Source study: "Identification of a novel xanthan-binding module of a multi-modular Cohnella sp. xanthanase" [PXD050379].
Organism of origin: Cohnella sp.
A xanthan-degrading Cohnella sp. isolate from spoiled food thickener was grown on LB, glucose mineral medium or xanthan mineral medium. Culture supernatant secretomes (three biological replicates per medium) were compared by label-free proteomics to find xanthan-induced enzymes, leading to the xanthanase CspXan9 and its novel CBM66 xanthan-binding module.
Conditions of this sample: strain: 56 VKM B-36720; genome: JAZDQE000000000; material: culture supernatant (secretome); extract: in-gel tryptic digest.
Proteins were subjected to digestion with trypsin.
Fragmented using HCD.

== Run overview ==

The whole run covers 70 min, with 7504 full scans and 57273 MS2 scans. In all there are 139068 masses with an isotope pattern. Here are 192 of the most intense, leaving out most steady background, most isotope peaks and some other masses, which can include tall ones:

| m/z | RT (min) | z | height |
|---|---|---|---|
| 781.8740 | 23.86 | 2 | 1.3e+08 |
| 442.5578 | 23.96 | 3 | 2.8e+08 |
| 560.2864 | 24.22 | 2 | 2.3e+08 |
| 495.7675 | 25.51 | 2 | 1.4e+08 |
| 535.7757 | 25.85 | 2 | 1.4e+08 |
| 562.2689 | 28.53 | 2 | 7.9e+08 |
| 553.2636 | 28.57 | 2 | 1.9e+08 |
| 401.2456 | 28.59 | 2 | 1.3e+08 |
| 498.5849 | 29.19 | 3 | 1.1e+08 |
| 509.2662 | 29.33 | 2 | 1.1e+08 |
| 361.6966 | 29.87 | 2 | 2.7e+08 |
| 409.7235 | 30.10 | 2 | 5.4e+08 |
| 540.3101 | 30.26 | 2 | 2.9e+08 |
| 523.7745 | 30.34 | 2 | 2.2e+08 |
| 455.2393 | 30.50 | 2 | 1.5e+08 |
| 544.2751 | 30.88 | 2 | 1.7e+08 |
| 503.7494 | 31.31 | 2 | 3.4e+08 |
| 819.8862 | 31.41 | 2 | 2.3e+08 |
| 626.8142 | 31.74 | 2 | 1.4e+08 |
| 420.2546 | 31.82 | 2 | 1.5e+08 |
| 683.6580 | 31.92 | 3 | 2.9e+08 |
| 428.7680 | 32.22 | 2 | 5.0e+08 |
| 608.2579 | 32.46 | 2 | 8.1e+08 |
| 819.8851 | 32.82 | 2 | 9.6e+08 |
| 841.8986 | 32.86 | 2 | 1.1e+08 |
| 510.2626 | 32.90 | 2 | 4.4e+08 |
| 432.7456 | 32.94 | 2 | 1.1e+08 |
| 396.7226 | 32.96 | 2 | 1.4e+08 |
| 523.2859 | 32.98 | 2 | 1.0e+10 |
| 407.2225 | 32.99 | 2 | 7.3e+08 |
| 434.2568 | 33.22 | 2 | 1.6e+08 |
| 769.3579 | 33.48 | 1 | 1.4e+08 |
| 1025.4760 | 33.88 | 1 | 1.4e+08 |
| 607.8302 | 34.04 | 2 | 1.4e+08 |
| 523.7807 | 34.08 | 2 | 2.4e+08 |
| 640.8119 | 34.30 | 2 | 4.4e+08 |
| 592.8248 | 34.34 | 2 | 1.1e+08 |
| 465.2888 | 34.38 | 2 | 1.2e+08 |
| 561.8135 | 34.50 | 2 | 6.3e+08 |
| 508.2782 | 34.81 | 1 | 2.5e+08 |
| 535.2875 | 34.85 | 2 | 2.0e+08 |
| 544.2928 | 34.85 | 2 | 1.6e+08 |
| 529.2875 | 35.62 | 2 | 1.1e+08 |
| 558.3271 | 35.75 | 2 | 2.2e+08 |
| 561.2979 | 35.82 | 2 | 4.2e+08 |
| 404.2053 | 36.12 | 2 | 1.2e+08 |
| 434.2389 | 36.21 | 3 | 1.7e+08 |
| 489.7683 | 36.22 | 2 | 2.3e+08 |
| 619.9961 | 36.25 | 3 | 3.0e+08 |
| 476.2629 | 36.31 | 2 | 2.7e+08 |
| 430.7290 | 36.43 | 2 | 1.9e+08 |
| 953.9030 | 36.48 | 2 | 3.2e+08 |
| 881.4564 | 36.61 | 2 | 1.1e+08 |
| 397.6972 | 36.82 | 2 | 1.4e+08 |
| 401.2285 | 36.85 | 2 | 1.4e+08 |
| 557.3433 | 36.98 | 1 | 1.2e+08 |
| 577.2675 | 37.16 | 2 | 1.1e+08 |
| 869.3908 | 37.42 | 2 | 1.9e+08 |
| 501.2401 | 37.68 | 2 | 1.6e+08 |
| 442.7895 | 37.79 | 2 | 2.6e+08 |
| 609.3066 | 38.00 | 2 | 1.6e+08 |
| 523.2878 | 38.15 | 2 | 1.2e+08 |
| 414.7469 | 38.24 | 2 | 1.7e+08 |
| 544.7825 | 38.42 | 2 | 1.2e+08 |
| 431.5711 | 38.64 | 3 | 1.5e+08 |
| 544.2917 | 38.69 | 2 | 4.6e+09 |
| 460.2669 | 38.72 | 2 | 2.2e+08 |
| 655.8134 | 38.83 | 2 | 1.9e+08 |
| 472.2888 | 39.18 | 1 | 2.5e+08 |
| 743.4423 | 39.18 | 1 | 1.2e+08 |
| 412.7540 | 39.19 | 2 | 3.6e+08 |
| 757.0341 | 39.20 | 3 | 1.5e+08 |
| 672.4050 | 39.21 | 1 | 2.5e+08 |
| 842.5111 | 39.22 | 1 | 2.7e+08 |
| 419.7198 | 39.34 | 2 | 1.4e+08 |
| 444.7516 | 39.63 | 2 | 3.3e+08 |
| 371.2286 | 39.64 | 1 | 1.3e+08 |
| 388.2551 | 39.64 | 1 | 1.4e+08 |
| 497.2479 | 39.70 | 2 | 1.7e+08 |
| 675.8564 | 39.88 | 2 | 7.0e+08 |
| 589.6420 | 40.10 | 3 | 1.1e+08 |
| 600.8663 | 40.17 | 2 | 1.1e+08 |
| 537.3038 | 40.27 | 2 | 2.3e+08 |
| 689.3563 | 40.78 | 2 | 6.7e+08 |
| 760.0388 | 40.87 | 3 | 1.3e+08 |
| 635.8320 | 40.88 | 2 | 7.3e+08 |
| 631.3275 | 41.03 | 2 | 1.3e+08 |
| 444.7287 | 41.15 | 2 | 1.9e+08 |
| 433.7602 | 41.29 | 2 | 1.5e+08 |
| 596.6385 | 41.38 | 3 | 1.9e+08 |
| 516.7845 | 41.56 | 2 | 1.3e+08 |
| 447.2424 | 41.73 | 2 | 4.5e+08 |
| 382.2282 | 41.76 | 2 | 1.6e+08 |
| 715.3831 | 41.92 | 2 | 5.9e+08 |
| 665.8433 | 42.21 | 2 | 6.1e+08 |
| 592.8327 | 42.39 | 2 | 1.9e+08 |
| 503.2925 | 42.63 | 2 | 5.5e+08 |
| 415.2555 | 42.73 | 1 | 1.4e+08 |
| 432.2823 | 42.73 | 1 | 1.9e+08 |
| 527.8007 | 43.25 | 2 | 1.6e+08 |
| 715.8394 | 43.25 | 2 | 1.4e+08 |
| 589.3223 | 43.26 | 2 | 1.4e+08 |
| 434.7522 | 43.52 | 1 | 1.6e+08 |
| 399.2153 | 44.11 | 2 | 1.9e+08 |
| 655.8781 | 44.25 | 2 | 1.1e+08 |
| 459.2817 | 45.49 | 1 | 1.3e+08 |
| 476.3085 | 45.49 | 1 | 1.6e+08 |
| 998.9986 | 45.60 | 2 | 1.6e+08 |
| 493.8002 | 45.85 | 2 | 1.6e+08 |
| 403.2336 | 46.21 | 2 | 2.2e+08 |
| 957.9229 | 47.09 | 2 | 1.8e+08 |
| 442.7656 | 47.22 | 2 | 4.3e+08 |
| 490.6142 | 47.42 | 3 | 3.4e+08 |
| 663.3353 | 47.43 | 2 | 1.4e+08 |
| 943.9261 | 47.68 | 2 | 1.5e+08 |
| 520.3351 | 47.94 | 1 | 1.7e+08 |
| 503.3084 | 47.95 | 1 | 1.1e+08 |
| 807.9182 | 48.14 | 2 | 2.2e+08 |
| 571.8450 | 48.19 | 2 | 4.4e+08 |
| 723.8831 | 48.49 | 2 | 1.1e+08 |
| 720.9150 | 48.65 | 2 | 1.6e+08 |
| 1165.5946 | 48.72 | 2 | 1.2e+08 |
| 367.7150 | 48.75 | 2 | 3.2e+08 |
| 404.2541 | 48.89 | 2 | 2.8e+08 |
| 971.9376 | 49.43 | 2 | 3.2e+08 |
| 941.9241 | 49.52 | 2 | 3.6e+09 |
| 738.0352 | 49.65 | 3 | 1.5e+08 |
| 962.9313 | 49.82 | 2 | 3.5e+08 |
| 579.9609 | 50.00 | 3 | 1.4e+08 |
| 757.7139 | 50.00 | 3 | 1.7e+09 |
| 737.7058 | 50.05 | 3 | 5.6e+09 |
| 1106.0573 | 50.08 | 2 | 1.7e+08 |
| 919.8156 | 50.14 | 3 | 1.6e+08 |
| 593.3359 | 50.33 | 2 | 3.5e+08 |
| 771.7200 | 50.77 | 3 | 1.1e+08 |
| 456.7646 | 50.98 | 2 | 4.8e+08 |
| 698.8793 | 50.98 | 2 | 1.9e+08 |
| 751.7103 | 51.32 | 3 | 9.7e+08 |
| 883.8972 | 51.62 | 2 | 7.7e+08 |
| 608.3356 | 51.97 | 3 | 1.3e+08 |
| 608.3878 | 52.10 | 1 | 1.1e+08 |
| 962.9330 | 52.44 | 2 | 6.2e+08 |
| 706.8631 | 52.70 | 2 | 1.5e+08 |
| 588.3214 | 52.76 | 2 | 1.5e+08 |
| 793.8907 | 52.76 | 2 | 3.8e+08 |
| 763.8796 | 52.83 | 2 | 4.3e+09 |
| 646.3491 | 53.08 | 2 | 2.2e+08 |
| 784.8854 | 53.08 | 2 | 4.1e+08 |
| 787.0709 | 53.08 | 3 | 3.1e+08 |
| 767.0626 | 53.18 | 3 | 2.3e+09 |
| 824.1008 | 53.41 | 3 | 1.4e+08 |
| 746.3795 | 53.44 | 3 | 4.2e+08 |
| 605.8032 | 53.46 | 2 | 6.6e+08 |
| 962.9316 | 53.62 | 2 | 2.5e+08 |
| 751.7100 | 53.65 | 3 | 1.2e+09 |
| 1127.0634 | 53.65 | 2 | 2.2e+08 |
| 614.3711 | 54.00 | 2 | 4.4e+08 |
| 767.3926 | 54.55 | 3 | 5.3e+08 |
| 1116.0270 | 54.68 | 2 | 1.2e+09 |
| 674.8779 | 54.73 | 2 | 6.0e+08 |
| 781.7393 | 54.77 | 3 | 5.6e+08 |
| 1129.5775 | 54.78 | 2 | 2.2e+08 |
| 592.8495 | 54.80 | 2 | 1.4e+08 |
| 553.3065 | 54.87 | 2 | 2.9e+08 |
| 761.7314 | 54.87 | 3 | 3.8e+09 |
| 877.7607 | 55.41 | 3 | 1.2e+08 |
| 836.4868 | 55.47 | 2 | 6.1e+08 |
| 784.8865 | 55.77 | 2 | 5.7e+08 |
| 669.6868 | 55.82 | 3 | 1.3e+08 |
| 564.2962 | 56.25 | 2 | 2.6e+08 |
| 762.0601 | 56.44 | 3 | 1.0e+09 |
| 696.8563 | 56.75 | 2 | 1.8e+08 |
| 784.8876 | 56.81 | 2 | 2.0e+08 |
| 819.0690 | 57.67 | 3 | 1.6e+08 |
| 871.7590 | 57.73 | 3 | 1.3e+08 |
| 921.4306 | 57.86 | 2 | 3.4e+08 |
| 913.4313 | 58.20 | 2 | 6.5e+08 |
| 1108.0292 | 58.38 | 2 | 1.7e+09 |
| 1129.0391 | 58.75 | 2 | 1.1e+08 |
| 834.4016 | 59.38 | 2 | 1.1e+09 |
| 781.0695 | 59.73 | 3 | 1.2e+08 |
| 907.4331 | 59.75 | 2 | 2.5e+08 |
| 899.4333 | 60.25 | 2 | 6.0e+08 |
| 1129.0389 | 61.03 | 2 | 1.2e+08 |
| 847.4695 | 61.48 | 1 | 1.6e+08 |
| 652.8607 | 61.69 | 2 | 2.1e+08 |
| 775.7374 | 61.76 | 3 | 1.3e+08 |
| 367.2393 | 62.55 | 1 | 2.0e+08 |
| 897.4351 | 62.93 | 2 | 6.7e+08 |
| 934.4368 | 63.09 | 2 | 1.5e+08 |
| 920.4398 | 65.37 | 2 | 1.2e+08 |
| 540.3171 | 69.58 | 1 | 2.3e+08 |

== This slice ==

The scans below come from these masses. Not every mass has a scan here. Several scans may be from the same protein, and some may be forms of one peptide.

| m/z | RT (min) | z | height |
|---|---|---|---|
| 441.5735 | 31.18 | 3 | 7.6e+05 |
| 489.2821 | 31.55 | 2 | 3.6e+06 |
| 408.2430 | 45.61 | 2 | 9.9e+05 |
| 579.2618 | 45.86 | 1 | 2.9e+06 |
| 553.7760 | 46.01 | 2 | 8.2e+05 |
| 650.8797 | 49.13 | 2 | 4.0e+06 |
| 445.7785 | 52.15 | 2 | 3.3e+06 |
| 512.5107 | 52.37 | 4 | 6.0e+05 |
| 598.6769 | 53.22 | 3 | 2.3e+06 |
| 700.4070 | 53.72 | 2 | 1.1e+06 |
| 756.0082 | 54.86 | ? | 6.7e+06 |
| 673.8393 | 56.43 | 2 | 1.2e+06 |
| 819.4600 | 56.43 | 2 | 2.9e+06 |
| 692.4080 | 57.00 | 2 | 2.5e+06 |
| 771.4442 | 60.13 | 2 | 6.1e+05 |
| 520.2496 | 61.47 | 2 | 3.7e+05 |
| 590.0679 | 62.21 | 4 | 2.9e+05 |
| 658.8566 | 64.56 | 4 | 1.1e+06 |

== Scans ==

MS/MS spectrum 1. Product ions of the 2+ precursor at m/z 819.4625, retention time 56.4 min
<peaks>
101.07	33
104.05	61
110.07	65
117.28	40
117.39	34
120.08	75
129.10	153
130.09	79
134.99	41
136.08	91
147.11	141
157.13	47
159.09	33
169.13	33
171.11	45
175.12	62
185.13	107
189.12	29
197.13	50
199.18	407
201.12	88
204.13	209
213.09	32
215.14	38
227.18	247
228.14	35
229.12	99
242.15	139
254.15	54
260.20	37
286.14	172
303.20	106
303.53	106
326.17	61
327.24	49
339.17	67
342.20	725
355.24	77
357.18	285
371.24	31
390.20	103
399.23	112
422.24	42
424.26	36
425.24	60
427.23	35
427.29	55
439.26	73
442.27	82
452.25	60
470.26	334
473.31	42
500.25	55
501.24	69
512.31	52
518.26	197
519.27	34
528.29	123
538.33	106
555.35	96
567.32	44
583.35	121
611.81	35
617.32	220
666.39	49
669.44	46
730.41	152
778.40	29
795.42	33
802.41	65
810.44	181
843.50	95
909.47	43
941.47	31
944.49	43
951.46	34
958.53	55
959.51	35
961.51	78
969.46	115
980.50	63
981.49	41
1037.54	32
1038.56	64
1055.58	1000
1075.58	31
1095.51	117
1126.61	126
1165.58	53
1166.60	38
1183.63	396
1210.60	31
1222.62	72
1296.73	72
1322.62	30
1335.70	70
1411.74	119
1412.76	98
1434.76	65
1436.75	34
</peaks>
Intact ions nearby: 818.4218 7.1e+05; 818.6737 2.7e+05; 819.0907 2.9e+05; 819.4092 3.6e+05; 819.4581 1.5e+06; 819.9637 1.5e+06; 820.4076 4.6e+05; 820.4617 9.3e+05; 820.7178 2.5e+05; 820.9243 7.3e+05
Interpretation: LLDLGAPDIIVQNEK
Reliability: 99%
Ions assigned: 147.11 is y1, 390.20 is y3, 518.26 is y4, 617.32 is y5, 730.41 is y6, 843.50 is y7, 958.53 is y8, 1055.58 is y9, 528.29 is y9++, 1126.61 is y10, 1183.63 is y11, 1296.73 is y12, 1411.74 is y13, 227.18 is b2, 342.20 is b3, 512.31 is b5, 583.35 is b6, 795.42 is b8, 129.10 is y1-H2O, 130.09 is y1-NH3, 500.25 is y4-H2O, 501.24 is y4-NH3, 1038.56 is y9-NH3, 1166.60 is y11-NH3, 199.18 is a2, 555.35 is a6, 171.11 is int(LG), 201.12 is int(LD-CO), 213.09 is int(PD), 228.14 is int(VQ), 229.12 is int(LD), 242.15 is int(LGA), 286.14 is int(DLG), 326.17 is int(PDI), 357.18 is int(DLGA), 399.23 is int(LDLG), 439.26 is int(PDII), 538.33 is int(PDIIV), 666.39 is int(PDIIVQ), 101.07 is imm(Q)

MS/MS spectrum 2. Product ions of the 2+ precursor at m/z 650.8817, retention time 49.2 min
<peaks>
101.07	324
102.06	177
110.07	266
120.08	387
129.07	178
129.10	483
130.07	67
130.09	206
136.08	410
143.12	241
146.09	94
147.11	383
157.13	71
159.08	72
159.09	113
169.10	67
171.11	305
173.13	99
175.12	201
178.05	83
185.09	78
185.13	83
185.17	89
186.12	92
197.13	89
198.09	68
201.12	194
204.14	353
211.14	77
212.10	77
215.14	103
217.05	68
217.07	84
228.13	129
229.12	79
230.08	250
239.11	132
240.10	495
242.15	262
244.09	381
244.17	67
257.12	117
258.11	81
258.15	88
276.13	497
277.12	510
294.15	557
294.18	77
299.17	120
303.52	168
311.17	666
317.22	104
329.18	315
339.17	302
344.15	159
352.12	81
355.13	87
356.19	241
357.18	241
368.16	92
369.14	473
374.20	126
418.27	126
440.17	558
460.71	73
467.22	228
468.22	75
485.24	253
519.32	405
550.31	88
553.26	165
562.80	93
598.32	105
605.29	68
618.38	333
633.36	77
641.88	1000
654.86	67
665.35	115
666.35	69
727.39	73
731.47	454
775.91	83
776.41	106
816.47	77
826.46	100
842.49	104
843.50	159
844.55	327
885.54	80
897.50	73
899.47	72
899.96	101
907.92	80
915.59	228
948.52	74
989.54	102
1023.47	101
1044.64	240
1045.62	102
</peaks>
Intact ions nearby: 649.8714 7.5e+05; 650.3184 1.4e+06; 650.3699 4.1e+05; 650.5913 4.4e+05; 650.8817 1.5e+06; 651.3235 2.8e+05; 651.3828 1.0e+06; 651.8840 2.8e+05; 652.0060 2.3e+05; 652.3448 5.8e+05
Interpretation: QQEALIVTTIGK
Reliability: 99%
Ions assigned: 147.11 is y1, 204.14 is y2, 317.22 is y3, 418.27 is y4, 519.32 is y5, 618.38 is y6, 731.47 is y7, 844.55 is y8, 915.59 is y9, 1044.64 is y10, 257.12 is b2, 129.10 is y1-H2O, 130.09 is y1-NH3, 186.12 is y2-H2O, 239.11 is b2-H2O, 240.10 is b2-NH3, 368.16 is b3-H2O, 369.14 is b3-NH3, 440.17 is b4-NH3, 553.26 is b5-NH3, 666.35 is b6-NH3, 101.07 is a1, 641.88 is prec-H2O++, 102.06 is imm(E)

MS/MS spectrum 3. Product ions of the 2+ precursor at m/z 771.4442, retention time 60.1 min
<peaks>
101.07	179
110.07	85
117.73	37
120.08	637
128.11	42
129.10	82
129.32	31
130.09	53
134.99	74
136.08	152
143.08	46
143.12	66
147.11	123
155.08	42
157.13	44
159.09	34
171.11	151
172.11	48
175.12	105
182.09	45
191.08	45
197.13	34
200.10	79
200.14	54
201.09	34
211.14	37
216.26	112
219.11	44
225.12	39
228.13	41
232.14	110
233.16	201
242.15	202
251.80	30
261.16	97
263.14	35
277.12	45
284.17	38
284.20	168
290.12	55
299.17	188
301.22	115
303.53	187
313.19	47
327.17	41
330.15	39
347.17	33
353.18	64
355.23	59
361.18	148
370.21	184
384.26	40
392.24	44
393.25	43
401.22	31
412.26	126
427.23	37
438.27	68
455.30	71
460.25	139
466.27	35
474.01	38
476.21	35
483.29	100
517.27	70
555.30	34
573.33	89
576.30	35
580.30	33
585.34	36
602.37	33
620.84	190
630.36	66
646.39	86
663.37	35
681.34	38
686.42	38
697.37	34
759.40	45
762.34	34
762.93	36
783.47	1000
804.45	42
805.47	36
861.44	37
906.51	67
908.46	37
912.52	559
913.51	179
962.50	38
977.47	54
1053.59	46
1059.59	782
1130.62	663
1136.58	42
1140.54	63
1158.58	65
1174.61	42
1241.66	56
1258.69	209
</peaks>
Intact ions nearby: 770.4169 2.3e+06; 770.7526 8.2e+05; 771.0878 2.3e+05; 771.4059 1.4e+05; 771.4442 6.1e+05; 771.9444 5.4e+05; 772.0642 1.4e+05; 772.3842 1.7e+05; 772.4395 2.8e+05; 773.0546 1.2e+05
Interpretation: LGIQAFEPILVEGR
Reliability: 99%
Ions assigned: 175.12 is y1, 232.14 is y2, 361.18 is y3, 460.25 is y4, 573.33 is y5, 686.42 is y6, 783.47 is y7, 392.24 is y7++, 912.52 is y8, 1059.59 is y9, 1130.62 is y10, 1258.69 is y11, 171.11 is b2, 284.20 is b3, 412.26 is b4, 483.29 is b5, 630.36 is b6, 759.40 is b7, 1241.66 is y11-NH3, 620.84 is y11-H2O++, 466.27 is b5-NH3, 143.12 is a2, 384.26 is a4, 455.30 is a5, 602.37 is a6, 762.93 is prec-NH3++, 172.11 is int(QA-CO), 200.10 is int(QA), 211.14 is int(PI), 219.11 is int(AF), 242.15 is int(IQ), 277.12 is int(FE), 299.17 is int(GIQ), 313.19 is int(IQA), 347.17 is int(QAF), 370.21 is int(GIQA), 476.21 is int(QAFE), 101.07 is imm(Q), 120.08 is imm(F)

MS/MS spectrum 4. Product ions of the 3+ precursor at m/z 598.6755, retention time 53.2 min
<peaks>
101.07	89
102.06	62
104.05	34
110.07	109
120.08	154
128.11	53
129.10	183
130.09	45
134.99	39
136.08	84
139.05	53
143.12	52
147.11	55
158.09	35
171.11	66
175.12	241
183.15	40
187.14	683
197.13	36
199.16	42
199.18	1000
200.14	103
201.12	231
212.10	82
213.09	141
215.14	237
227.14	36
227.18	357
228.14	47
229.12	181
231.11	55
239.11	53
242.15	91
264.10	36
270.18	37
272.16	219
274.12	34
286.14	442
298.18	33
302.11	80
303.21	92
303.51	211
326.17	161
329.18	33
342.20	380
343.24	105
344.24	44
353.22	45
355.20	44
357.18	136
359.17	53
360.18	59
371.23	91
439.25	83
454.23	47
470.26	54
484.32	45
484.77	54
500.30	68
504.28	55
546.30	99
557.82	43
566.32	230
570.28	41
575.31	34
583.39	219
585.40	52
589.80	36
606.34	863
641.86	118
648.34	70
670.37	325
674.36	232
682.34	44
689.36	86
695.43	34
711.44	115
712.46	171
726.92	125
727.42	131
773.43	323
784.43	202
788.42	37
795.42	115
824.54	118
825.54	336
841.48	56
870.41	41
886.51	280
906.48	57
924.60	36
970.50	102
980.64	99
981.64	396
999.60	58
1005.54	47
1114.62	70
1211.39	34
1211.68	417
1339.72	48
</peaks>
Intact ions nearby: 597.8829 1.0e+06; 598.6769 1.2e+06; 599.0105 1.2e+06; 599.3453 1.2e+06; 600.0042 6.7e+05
Against scan 1, the neutral mass is about 156.09 Da heavier. Recurring here: that scan's b2 and b3. Moved by the same mass: that scan's y1 to 303.21 (y2 here), y3 to 546.30 (y4 here), y4 to 674.36 (y5 here), y5 to 773.43 (y6 here), y6 to 886.51 (y7 here).
Interpretation: LLDLGAPDIIVQNEKR
Reliability: 99%
Ions assigned: 175.12 is y1, 303.21 is y2, 546.30 is y4, 674.36 is y5, 773.43 is y6, 886.51 is y7, 999.60 is y8, 500.30 is y8++, 1114.62 is y9, 557.82 is y9++, 1211.68 is y10, 606.34 is y10++, 641.86 is y11++, 670.37 is y12++, 726.92 is y13++, 784.43 is y14++, 227.18 is b2, 342.20 is b3, 158.09 is y1-NH3, 199.18 is a2, 143.12 is int(LG-CO), 171.11 is int(LG), 200.14 is int(VQ-CO), 201.12 is int(LD-CO), 213.09 is int(PD), 228.14 is int(VQ), 229.12 is int(LD), 242.15 is int(LGA), 286.14 is int(DLG), 326.17 is int(PDI), 357.18 is int(DLGA), 439.25 is int(PDII), 101.07 is imm(Q), 102.06 is imm(E), 727.42 is y13++ isotope

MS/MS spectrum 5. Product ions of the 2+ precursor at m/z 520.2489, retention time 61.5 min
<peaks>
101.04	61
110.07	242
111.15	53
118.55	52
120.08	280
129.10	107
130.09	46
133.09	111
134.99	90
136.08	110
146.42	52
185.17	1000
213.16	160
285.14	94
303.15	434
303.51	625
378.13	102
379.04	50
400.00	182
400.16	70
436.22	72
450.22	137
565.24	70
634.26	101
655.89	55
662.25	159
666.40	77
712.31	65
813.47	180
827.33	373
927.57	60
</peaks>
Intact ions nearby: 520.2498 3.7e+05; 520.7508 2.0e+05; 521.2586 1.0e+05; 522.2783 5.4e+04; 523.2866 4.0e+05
Interpretation: LVDFDFHF
Reliability: 99%
Ions assigned: 303.15 is y2, 450.22 is y3, 565.24 is y4, 712.31 is y5, 827.33 is y6, 213.16 is b2, 285.14 is y2-H2O, 185.17 is a2, 378.13 is int(DFD), 400.16 is int(DFH), 110.07 is imm(H), 120.08 is imm(F)

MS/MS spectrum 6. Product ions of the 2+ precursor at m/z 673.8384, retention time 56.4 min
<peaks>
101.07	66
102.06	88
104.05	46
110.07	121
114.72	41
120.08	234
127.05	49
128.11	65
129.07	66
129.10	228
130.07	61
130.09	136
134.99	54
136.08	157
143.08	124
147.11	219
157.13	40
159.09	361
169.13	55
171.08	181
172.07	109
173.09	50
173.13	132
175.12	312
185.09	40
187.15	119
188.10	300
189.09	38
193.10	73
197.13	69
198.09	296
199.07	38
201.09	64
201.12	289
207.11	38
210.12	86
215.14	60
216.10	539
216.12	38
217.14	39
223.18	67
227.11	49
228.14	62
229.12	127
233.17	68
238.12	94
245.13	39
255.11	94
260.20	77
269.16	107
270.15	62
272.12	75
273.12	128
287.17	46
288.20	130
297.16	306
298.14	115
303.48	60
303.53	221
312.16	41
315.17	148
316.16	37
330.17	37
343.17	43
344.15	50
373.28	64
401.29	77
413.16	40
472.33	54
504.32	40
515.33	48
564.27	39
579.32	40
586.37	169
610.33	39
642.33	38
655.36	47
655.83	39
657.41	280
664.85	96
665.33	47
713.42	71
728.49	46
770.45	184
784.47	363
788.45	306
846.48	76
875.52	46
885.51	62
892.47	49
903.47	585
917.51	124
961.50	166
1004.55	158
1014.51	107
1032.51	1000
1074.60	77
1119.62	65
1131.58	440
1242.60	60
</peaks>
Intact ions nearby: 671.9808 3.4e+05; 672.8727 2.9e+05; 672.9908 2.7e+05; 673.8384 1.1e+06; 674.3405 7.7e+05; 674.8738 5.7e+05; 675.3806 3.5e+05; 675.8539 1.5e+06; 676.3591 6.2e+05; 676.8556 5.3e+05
Interpretation: NTVEDMANAIIR
Reliability: 90%
Ions assigned: 175.12 is y1, 288.20 is y2, 401.29 is y3, 472.33 is y4, 586.37 is y5, 657.41 is y6, 788.45 is y7, 903.47 is y8, 1032.51 is y9, 1131.58 is y10, 216.10 is b2, 315.17 is b3, 1014.51 is y9-H2O, 198.09 is b2-H2O, 199.07 is b2-NH3, 297.16 is b3-H2O, 298.14 is b3-NH3, 188.10 is a2, 287.17 is a3, 665.33 is prec-NH3++, 173.13 is int(TV-CO), 201.12 is int(TV), 229.12 is int(VE), 312.16 is int(TVE-H2O), 330.17 is int(TVE), 344.15 is int(VED), 102.06 is imm(E), 104.05 is imm(M)

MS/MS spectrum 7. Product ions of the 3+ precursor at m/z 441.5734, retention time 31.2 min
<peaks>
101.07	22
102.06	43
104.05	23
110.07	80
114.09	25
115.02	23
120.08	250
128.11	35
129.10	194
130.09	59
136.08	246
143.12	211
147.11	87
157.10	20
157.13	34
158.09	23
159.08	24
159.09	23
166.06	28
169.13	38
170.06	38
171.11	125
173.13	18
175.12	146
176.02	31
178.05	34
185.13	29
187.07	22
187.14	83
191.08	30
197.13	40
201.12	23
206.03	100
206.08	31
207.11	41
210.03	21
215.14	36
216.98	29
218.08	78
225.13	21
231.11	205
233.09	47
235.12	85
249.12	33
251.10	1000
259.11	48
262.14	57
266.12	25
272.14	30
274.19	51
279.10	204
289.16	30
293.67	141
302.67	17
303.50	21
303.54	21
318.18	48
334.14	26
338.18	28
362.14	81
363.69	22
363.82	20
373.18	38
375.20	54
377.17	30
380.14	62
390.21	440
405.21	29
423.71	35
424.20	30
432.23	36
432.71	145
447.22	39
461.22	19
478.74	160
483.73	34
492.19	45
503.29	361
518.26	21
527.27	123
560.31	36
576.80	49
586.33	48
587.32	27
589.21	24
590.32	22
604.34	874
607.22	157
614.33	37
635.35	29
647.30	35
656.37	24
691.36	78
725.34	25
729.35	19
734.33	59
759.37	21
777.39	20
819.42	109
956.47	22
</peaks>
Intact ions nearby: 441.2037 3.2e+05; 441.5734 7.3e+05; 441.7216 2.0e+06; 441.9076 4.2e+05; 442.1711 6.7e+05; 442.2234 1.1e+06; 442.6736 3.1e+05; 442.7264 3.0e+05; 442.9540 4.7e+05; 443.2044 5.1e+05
Interpretation: AVVPHQGSAMAVR
Reliability: 90%
Ions assigned: 175.12 is y1, 274.19 is y2, 691.36 is y7, 819.42 is y8, 956.47 is y9, 478.74 is y9++, 527.27 is y10++, 576.80 is y11++, 171.11 is b2, 158.09 is y1-NH3, 518.26 is y10-H2O++, 143.12 is a2, 101.07 is imm(Q), 104.05 is imm(M), 110.07 is imm(H)

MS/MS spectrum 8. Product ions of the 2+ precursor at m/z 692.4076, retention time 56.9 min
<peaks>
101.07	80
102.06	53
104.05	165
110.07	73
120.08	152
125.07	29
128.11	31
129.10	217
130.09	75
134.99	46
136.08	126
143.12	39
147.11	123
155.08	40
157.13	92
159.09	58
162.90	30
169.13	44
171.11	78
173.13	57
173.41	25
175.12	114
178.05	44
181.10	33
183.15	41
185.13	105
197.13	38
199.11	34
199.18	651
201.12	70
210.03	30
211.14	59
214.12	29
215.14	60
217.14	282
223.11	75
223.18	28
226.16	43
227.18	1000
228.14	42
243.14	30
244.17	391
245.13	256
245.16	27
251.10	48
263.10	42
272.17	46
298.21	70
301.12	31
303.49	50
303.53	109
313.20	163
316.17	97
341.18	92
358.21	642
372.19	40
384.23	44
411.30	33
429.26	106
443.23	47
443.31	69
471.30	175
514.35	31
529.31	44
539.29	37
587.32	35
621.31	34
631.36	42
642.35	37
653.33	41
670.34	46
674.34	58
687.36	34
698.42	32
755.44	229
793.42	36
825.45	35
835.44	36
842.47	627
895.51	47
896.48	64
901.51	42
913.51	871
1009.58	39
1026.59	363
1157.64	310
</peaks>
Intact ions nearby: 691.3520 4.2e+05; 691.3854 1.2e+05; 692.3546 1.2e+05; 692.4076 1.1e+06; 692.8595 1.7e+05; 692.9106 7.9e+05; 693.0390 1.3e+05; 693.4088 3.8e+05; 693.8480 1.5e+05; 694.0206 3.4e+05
Interpretation: LLMLASGNILNPK
Reliability: 99%
Ions assigned: 147.11 is y1, 244.17 is y2, 698.42 is y6, 755.44 is y7, 842.47 is y8, 1157.64 is y11, 227.18 is b2, 358.21 is b3, 471.30 is b4, 913.51 is b9, 1026.59 is b10, 129.10 is y1-H2O, 130.09 is y1-NH3, 226.16 is y2-H2O, 341.18 is y3-NH3, 825.45 is y8-NH3, 895.51 is b9-H2O, 896.48 is b9-NH3, 1009.58 is b10-NH3, 199.18 is a2, 157.13 is int(LA-CO), 185.13 is int(LA), 217.14 is int(LM-CO), 228.14 is int(NI), 245.13 is int(LM), 316.17 is int(MLA), 372.19 is int(SGNI), 429.26 is int(LMLA), 104.05 is imm(M)

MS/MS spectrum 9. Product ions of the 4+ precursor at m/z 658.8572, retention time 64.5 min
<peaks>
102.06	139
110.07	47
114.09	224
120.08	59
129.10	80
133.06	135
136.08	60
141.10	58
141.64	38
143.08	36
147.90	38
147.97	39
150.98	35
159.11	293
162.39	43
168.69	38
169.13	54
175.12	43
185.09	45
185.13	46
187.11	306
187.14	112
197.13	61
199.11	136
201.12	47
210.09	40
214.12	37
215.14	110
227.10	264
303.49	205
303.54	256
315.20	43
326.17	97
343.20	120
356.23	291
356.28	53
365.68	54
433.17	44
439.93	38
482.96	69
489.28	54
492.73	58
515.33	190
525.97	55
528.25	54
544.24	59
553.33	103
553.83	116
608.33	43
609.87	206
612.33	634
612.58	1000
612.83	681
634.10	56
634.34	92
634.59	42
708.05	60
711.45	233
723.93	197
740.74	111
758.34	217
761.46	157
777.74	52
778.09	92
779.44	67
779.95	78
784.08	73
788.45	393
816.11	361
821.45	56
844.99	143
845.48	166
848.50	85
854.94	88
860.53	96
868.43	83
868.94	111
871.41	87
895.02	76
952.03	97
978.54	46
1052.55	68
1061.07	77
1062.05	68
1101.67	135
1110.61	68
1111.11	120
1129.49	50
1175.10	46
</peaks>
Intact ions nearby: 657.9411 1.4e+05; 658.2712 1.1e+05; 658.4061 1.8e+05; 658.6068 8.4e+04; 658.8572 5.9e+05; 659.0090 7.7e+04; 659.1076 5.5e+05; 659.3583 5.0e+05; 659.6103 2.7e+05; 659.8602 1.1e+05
Interpretation: VSPEVW(diox)DVLEEVIKEHPVLLNR
Reliability: 90%
Ions assigned: 175.12 is y1, 515.33 is y4, 711.45 is y6, 356.23 is y6++, 848.50 is y7, 489.28 is y8++, 553.33 is y9++, 609.87 is y10++, 439.93 is y11+++, 723.93 is y12++, 482.96 is y12+++, 788.45 is y13++, 525.97 is y13+++, 844.99 is y14++, 952.03 is y16++, 1061.07 is y17++, 1110.61 is y18++, 740.74 is y18+++, 816.11 is y20+++, 612.33 is y20++++, 187.11 is b2, 779.44 is y13-H2O++, 1052.55 is y17-NH3++, 159.11 is a2, 326.17 is int(PEV), 433.17 is int(VW(diox)D), 544.24 is int(PEVW(diox)), 758.34 is int(PEVW(diox)DV), 102.06 is imm(E), 110.07 is imm(H), 553.83 is y9++ isotope, 612.58 is y20++++ isotope, 612.83 is y20++++ 2nd isotope, 845.48 is y14++ isotope, 1111.11 is y18++ isotope

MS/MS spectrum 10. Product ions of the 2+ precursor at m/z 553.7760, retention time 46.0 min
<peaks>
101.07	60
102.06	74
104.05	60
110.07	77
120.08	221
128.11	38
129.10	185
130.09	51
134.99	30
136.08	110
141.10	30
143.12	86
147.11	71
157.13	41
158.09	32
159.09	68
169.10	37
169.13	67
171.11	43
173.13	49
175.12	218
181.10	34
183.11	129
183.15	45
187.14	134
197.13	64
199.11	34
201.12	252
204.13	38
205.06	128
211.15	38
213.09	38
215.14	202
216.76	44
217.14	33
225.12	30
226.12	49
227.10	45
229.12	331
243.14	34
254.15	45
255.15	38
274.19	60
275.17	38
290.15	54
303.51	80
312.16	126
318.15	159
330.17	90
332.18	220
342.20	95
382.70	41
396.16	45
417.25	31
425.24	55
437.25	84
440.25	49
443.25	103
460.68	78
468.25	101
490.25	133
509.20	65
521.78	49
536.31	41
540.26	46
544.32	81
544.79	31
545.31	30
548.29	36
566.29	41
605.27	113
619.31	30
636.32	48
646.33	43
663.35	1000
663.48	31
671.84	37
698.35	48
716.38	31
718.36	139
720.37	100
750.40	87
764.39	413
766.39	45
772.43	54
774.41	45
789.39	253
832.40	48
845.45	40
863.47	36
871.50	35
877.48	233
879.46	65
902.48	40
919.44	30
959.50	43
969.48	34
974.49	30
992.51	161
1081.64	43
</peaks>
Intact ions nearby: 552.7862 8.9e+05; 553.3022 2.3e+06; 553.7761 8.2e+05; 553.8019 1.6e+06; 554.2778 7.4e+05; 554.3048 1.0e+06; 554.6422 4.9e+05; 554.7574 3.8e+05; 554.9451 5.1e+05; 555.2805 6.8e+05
Interpretation: M(ox)GLALDMSPR
Reliability: 90%
Ions assigned: 175.12 is y1, 490.25 is y4, 605.27 is y5, 718.36 is y6, 789.39 is y7, 902.48 is y8, 959.50 is y9, 205.06 is b2, 318.15 is b3, 158.09 is y1-NH3, 255.15 is y2-NH3, 254.15 is b3-CH4SO, 290.15 is a3, 521.78 is prec-CH4SO++, 104.05 is imm(M)

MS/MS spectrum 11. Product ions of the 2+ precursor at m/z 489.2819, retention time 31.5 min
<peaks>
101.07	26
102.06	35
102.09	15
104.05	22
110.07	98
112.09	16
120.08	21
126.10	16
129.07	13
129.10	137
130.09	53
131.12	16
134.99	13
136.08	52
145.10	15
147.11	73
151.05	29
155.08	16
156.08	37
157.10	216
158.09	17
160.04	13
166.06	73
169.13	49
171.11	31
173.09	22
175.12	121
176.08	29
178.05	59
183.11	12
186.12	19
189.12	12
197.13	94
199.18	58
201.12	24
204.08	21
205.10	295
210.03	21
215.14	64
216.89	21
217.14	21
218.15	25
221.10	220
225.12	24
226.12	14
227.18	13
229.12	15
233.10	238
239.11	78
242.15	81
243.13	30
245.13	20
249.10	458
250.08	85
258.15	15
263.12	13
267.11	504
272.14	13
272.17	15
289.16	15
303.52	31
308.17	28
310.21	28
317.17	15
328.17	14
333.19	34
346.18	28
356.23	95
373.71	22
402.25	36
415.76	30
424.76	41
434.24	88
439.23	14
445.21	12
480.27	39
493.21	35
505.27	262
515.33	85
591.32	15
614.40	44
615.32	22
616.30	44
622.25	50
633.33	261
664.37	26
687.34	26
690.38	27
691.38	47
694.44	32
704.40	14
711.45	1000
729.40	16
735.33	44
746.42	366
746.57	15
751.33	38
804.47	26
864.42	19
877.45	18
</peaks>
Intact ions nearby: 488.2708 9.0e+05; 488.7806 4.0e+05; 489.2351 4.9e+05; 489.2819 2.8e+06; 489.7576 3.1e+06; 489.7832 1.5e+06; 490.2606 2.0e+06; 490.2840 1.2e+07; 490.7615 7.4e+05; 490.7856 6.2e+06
Compared with scan 9, the neutral mass is about 1654.85 Da lighter. The peaks in common include that scan's y1, y4, y6 and y6++.
Interpretation: EHPVLLNR
Reliability: 99%
Ions assigned: 175.12 is y1, 289.16 is y2, 402.25 is y3, 515.33 is y4, 614.40 is y5, 711.45 is y6, 356.23 is y6++, 424.76 is y7++, 267.11 is b2, 158.09 is y1-NH3, 272.14 is y2-NH3, 249.10 is b2-H2O, 102.06 is a1, 239.11 is a2, 480.27 is prec-H2O++, 310.21 is int(PVL), 110.07 is imm(H), 112.09 is imm(R-NH3)

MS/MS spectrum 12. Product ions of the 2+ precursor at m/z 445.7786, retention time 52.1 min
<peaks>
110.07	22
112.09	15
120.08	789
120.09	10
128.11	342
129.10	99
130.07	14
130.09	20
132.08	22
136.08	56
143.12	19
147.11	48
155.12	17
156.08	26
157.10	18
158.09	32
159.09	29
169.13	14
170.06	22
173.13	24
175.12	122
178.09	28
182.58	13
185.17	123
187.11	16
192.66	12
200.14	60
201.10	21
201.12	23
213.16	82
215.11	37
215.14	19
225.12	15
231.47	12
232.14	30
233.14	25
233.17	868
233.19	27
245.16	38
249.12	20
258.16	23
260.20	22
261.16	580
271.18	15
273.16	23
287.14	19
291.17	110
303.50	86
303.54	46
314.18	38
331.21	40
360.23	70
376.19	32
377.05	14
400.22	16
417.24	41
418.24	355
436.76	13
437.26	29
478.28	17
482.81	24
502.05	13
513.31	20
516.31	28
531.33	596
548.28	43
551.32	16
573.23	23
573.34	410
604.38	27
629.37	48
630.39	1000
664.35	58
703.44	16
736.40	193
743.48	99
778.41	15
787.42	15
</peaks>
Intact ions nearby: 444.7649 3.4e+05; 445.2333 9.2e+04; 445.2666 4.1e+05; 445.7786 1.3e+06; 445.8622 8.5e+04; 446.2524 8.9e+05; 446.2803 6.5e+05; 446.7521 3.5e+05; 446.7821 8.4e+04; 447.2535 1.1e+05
Interpretation: FLVLSVGR
Reliability: 99%
Ions assigned: 175.12 is y1, 232.14 is y2, 331.21 is y3, 418.24 is y4, 531.33 is y5, 630.39 is y6, 743.48 is y7, 261.16 is b2, 360.23 is b3, 158.09 is y1-NH3, 215.11 is y2-NH3, 314.18 is y3-NH3, 513.31 is y5-H2O, 233.17 is a2, 437.26 is prec-NH3++, 129.10 is int(VG-CO), 157.10 is int(VG), 173.13 is int(LS-CO), 185.17 is int(LV-CO), 187.11 is int(SV), 201.12 is int(LS), 213.16 is int(LV), 112.09 is imm(R-NH3), 120.08 is imm(F)

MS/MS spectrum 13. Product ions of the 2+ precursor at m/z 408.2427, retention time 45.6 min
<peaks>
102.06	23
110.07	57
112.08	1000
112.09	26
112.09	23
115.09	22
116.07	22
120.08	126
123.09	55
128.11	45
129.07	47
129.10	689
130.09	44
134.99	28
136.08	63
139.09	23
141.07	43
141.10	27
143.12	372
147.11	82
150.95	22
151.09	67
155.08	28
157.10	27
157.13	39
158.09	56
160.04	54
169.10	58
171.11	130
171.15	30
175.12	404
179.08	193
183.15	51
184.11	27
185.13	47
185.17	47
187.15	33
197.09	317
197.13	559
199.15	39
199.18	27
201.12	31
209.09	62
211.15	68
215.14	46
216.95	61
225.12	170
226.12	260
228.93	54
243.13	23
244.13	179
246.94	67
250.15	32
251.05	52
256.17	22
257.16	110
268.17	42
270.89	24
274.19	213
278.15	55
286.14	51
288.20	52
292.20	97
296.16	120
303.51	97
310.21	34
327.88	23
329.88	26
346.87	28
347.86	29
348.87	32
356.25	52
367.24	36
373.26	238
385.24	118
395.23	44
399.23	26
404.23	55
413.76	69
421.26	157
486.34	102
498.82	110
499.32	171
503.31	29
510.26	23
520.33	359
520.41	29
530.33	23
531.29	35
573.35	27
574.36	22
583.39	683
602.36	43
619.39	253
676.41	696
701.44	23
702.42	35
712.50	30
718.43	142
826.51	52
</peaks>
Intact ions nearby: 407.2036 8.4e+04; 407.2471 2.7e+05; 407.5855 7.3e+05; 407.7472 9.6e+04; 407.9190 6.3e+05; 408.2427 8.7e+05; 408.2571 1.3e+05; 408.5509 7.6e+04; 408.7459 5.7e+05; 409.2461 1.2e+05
Interpretation: no confident match

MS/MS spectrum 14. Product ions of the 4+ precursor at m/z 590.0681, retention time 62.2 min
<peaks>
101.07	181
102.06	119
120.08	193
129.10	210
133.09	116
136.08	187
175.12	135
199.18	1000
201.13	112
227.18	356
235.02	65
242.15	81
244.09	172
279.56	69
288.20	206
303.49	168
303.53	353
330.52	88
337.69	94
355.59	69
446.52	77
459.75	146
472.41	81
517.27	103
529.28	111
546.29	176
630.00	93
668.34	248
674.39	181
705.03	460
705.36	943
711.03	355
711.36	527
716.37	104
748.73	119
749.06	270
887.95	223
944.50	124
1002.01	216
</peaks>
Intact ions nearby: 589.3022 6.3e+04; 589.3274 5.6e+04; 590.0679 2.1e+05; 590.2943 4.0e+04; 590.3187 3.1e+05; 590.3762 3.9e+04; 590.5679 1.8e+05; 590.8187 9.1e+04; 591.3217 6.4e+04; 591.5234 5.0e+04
Interpretation: LLQDIDLDRELDMLKEELR
Reliability: 99%
Ions assigned: 175.12 is y1, 288.20 is y2, 546.29 is y4, 674.39 is y5, 337.69 is y5++, 459.75 is y7++, 517.27 is y8++, 716.37 is y11++, 887.95 is y14++, 944.50 is y15++, 630.00 is y15+++, 1002.01 is y16++, 668.34 is y16+++, 711.03 is y17+++, 748.73 is y18+++, 227.18 is b2, 711.36 is b12-H2O++, 199.18 is a2, 242.15 is int(LQ), 244.09 is int(QD), 101.07 is imm(Q), 102.06 is imm(E), 749.06 is y18+++ isotope

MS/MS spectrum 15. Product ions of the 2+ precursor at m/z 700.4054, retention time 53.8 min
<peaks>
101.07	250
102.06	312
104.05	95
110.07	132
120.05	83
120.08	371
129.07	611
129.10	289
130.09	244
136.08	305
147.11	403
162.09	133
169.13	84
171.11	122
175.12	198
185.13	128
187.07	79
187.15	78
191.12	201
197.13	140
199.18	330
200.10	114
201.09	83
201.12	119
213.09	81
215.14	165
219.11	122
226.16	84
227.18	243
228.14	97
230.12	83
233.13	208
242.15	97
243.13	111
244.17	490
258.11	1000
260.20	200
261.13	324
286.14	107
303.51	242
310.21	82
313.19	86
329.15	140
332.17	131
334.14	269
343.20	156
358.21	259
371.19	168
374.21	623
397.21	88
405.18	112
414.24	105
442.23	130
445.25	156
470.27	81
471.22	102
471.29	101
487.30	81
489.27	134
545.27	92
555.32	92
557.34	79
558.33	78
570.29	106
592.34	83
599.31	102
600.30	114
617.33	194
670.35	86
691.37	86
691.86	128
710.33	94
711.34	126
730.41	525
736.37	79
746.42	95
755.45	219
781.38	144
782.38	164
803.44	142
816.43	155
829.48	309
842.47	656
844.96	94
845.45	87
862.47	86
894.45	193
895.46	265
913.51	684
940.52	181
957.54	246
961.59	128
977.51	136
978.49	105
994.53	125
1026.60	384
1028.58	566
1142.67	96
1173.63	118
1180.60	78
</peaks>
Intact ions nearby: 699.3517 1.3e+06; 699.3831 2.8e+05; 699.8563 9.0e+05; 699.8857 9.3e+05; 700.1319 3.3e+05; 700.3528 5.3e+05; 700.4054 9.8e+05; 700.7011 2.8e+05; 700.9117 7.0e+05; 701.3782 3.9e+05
Compared with scan 8, the neutral mass is about 16.00 Da heavier. Shared peaks include scan 8's b2, y1, y2, y7 and y8. Shifted by that mass: that scan's b3 to 374.21, b4 to 487.30, y11 to 1173.63.
Interpretation: LLM(ox)LASGNILNPK
Reliability: 99%
Ions assigned: 147.11 is y1, 244.17 is y2, 358.21 is y3, 471.29 is y4, 755.45 is y7, 842.47 is y8, 913.51 is y9, 1026.60 is y10, 1173.63 is y11, 227.18 is b2, 374.21 is b3, 487.30 is b4, 558.33 is b5, 816.43 is b8, 129.10 is y1-H2O, 130.09 is y1-NH3, 226.16 is y2-H2O, 310.21 is b3-CH4SO, 199.18 is a2, 332.17 is int(M(ox)LA), 445.25 is int(LM(ox)LA), 104.05 is imm(M)

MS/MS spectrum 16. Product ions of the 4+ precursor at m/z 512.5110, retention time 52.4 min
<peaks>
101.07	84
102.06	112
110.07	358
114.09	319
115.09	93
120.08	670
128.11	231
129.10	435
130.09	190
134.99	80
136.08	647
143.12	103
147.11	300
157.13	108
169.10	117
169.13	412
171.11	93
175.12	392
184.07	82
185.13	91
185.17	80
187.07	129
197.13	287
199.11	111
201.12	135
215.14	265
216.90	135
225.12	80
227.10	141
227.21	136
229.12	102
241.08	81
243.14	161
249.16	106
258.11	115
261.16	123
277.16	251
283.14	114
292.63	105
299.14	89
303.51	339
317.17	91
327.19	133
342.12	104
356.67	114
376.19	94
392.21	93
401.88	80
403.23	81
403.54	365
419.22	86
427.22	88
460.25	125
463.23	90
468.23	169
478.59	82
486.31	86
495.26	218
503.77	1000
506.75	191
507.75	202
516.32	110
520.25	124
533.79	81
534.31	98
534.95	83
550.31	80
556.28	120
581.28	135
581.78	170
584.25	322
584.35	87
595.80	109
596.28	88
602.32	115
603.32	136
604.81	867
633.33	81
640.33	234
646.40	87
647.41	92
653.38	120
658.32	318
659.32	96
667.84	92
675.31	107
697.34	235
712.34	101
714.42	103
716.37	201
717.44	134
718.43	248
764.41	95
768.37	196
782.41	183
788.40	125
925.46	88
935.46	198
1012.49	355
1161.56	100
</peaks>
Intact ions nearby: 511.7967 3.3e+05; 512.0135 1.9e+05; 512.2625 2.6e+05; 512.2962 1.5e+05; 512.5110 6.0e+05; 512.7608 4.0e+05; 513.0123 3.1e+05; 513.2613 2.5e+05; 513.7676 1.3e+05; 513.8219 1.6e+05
Interpretation: M(ox)GHIELAAPVSHIW(diox)YFK
Reliability: 70%
Other possibilities: MGH(ox)IELAAPVSHIW(diox)YFK - 15%
Localization is not certain.
Ions assigned, taking the likeliest candidate: 147.11 is y1, 675.31 is y4, 788.40 is y5, 925.46 is y6, 463.23 is y6++, 1012.49 is y7, 506.75 is y7++, 556.28 is y8++, 604.81 is y9++, 403.54 is y9+++, 640.33 is y10++, 427.22 is y10+++, 342.12 is b3, 584.25 is b5, 292.63 is b5++, 697.34 is b6, 768.37 is b7, 129.10 is y1-H2O, 130.09 is y1-NH3, 277.16 is y2-NH3, 595.80 is y9-H2O++, 520.25 is b5-CH4SO, 633.33 is b6-CH4SO, 534.31 is int(PVSHI), 102.06 is imm(E), 110.07 is imm(H), 120.08 is imm(F), 136.08 is imm(Y)

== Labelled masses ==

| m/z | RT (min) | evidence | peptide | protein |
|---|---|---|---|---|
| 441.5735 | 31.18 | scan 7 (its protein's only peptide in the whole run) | AVVPHQGSAMAVR | Beta-ketoacyl-ACP synthase III (A0ABT6TTS5) (rests on one peptide) |
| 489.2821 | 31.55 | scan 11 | EHPVLLNR | rpoC |
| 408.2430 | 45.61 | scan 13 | unlabelled | - |
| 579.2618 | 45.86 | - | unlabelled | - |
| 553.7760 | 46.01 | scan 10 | M(ox)GLALDMSPR | rpoC |
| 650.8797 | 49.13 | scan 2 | QQEALIVTTIGK | a variant or close relative of rpoC |
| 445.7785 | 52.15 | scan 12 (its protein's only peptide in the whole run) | FLVLSVGR | amaP (rests on one peptide) |
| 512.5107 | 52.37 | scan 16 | M(ox)GHIELAAPVSHIW(diox)YFK (site uncertain) | rpoC |
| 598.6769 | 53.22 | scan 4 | LLDLGAPDIIVQNEKR | rpoC |
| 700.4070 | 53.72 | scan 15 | LLM(ox)LASGNILNPK | rpoC |
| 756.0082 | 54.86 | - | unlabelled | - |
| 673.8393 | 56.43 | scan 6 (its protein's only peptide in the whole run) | NTVEDMANAIIR | Gfo/Idh/MocA family oxidoreductase (A0ABT6TM46) (rests on one peptide) |
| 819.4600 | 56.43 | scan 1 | LLDLGAPDIIVQNEK | rpoC |
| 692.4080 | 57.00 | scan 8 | LLMLASGNILNPK | rpoC |
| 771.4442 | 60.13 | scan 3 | LGIQAFEPILVEGR | rpoC |
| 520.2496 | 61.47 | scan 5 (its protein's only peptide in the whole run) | LVDFDFHF | mraZ (rests on one peptide) |
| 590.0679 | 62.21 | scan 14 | LLQDIDLDRELDMLKEELR | rpoC |
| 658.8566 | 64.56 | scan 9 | VSPEVW(diox)DVLEEVIKEHPVLLNR | rpoC |

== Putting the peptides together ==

- Scans 1, 2, 3, 4, 8, 9, 10, 11, 14, 15 and 16: 10 peptides of DNA-directed RNA polymerase subunit beta' (rpoC, A0ABT6T964, Cohnella hashimotonis) or of its close relatives.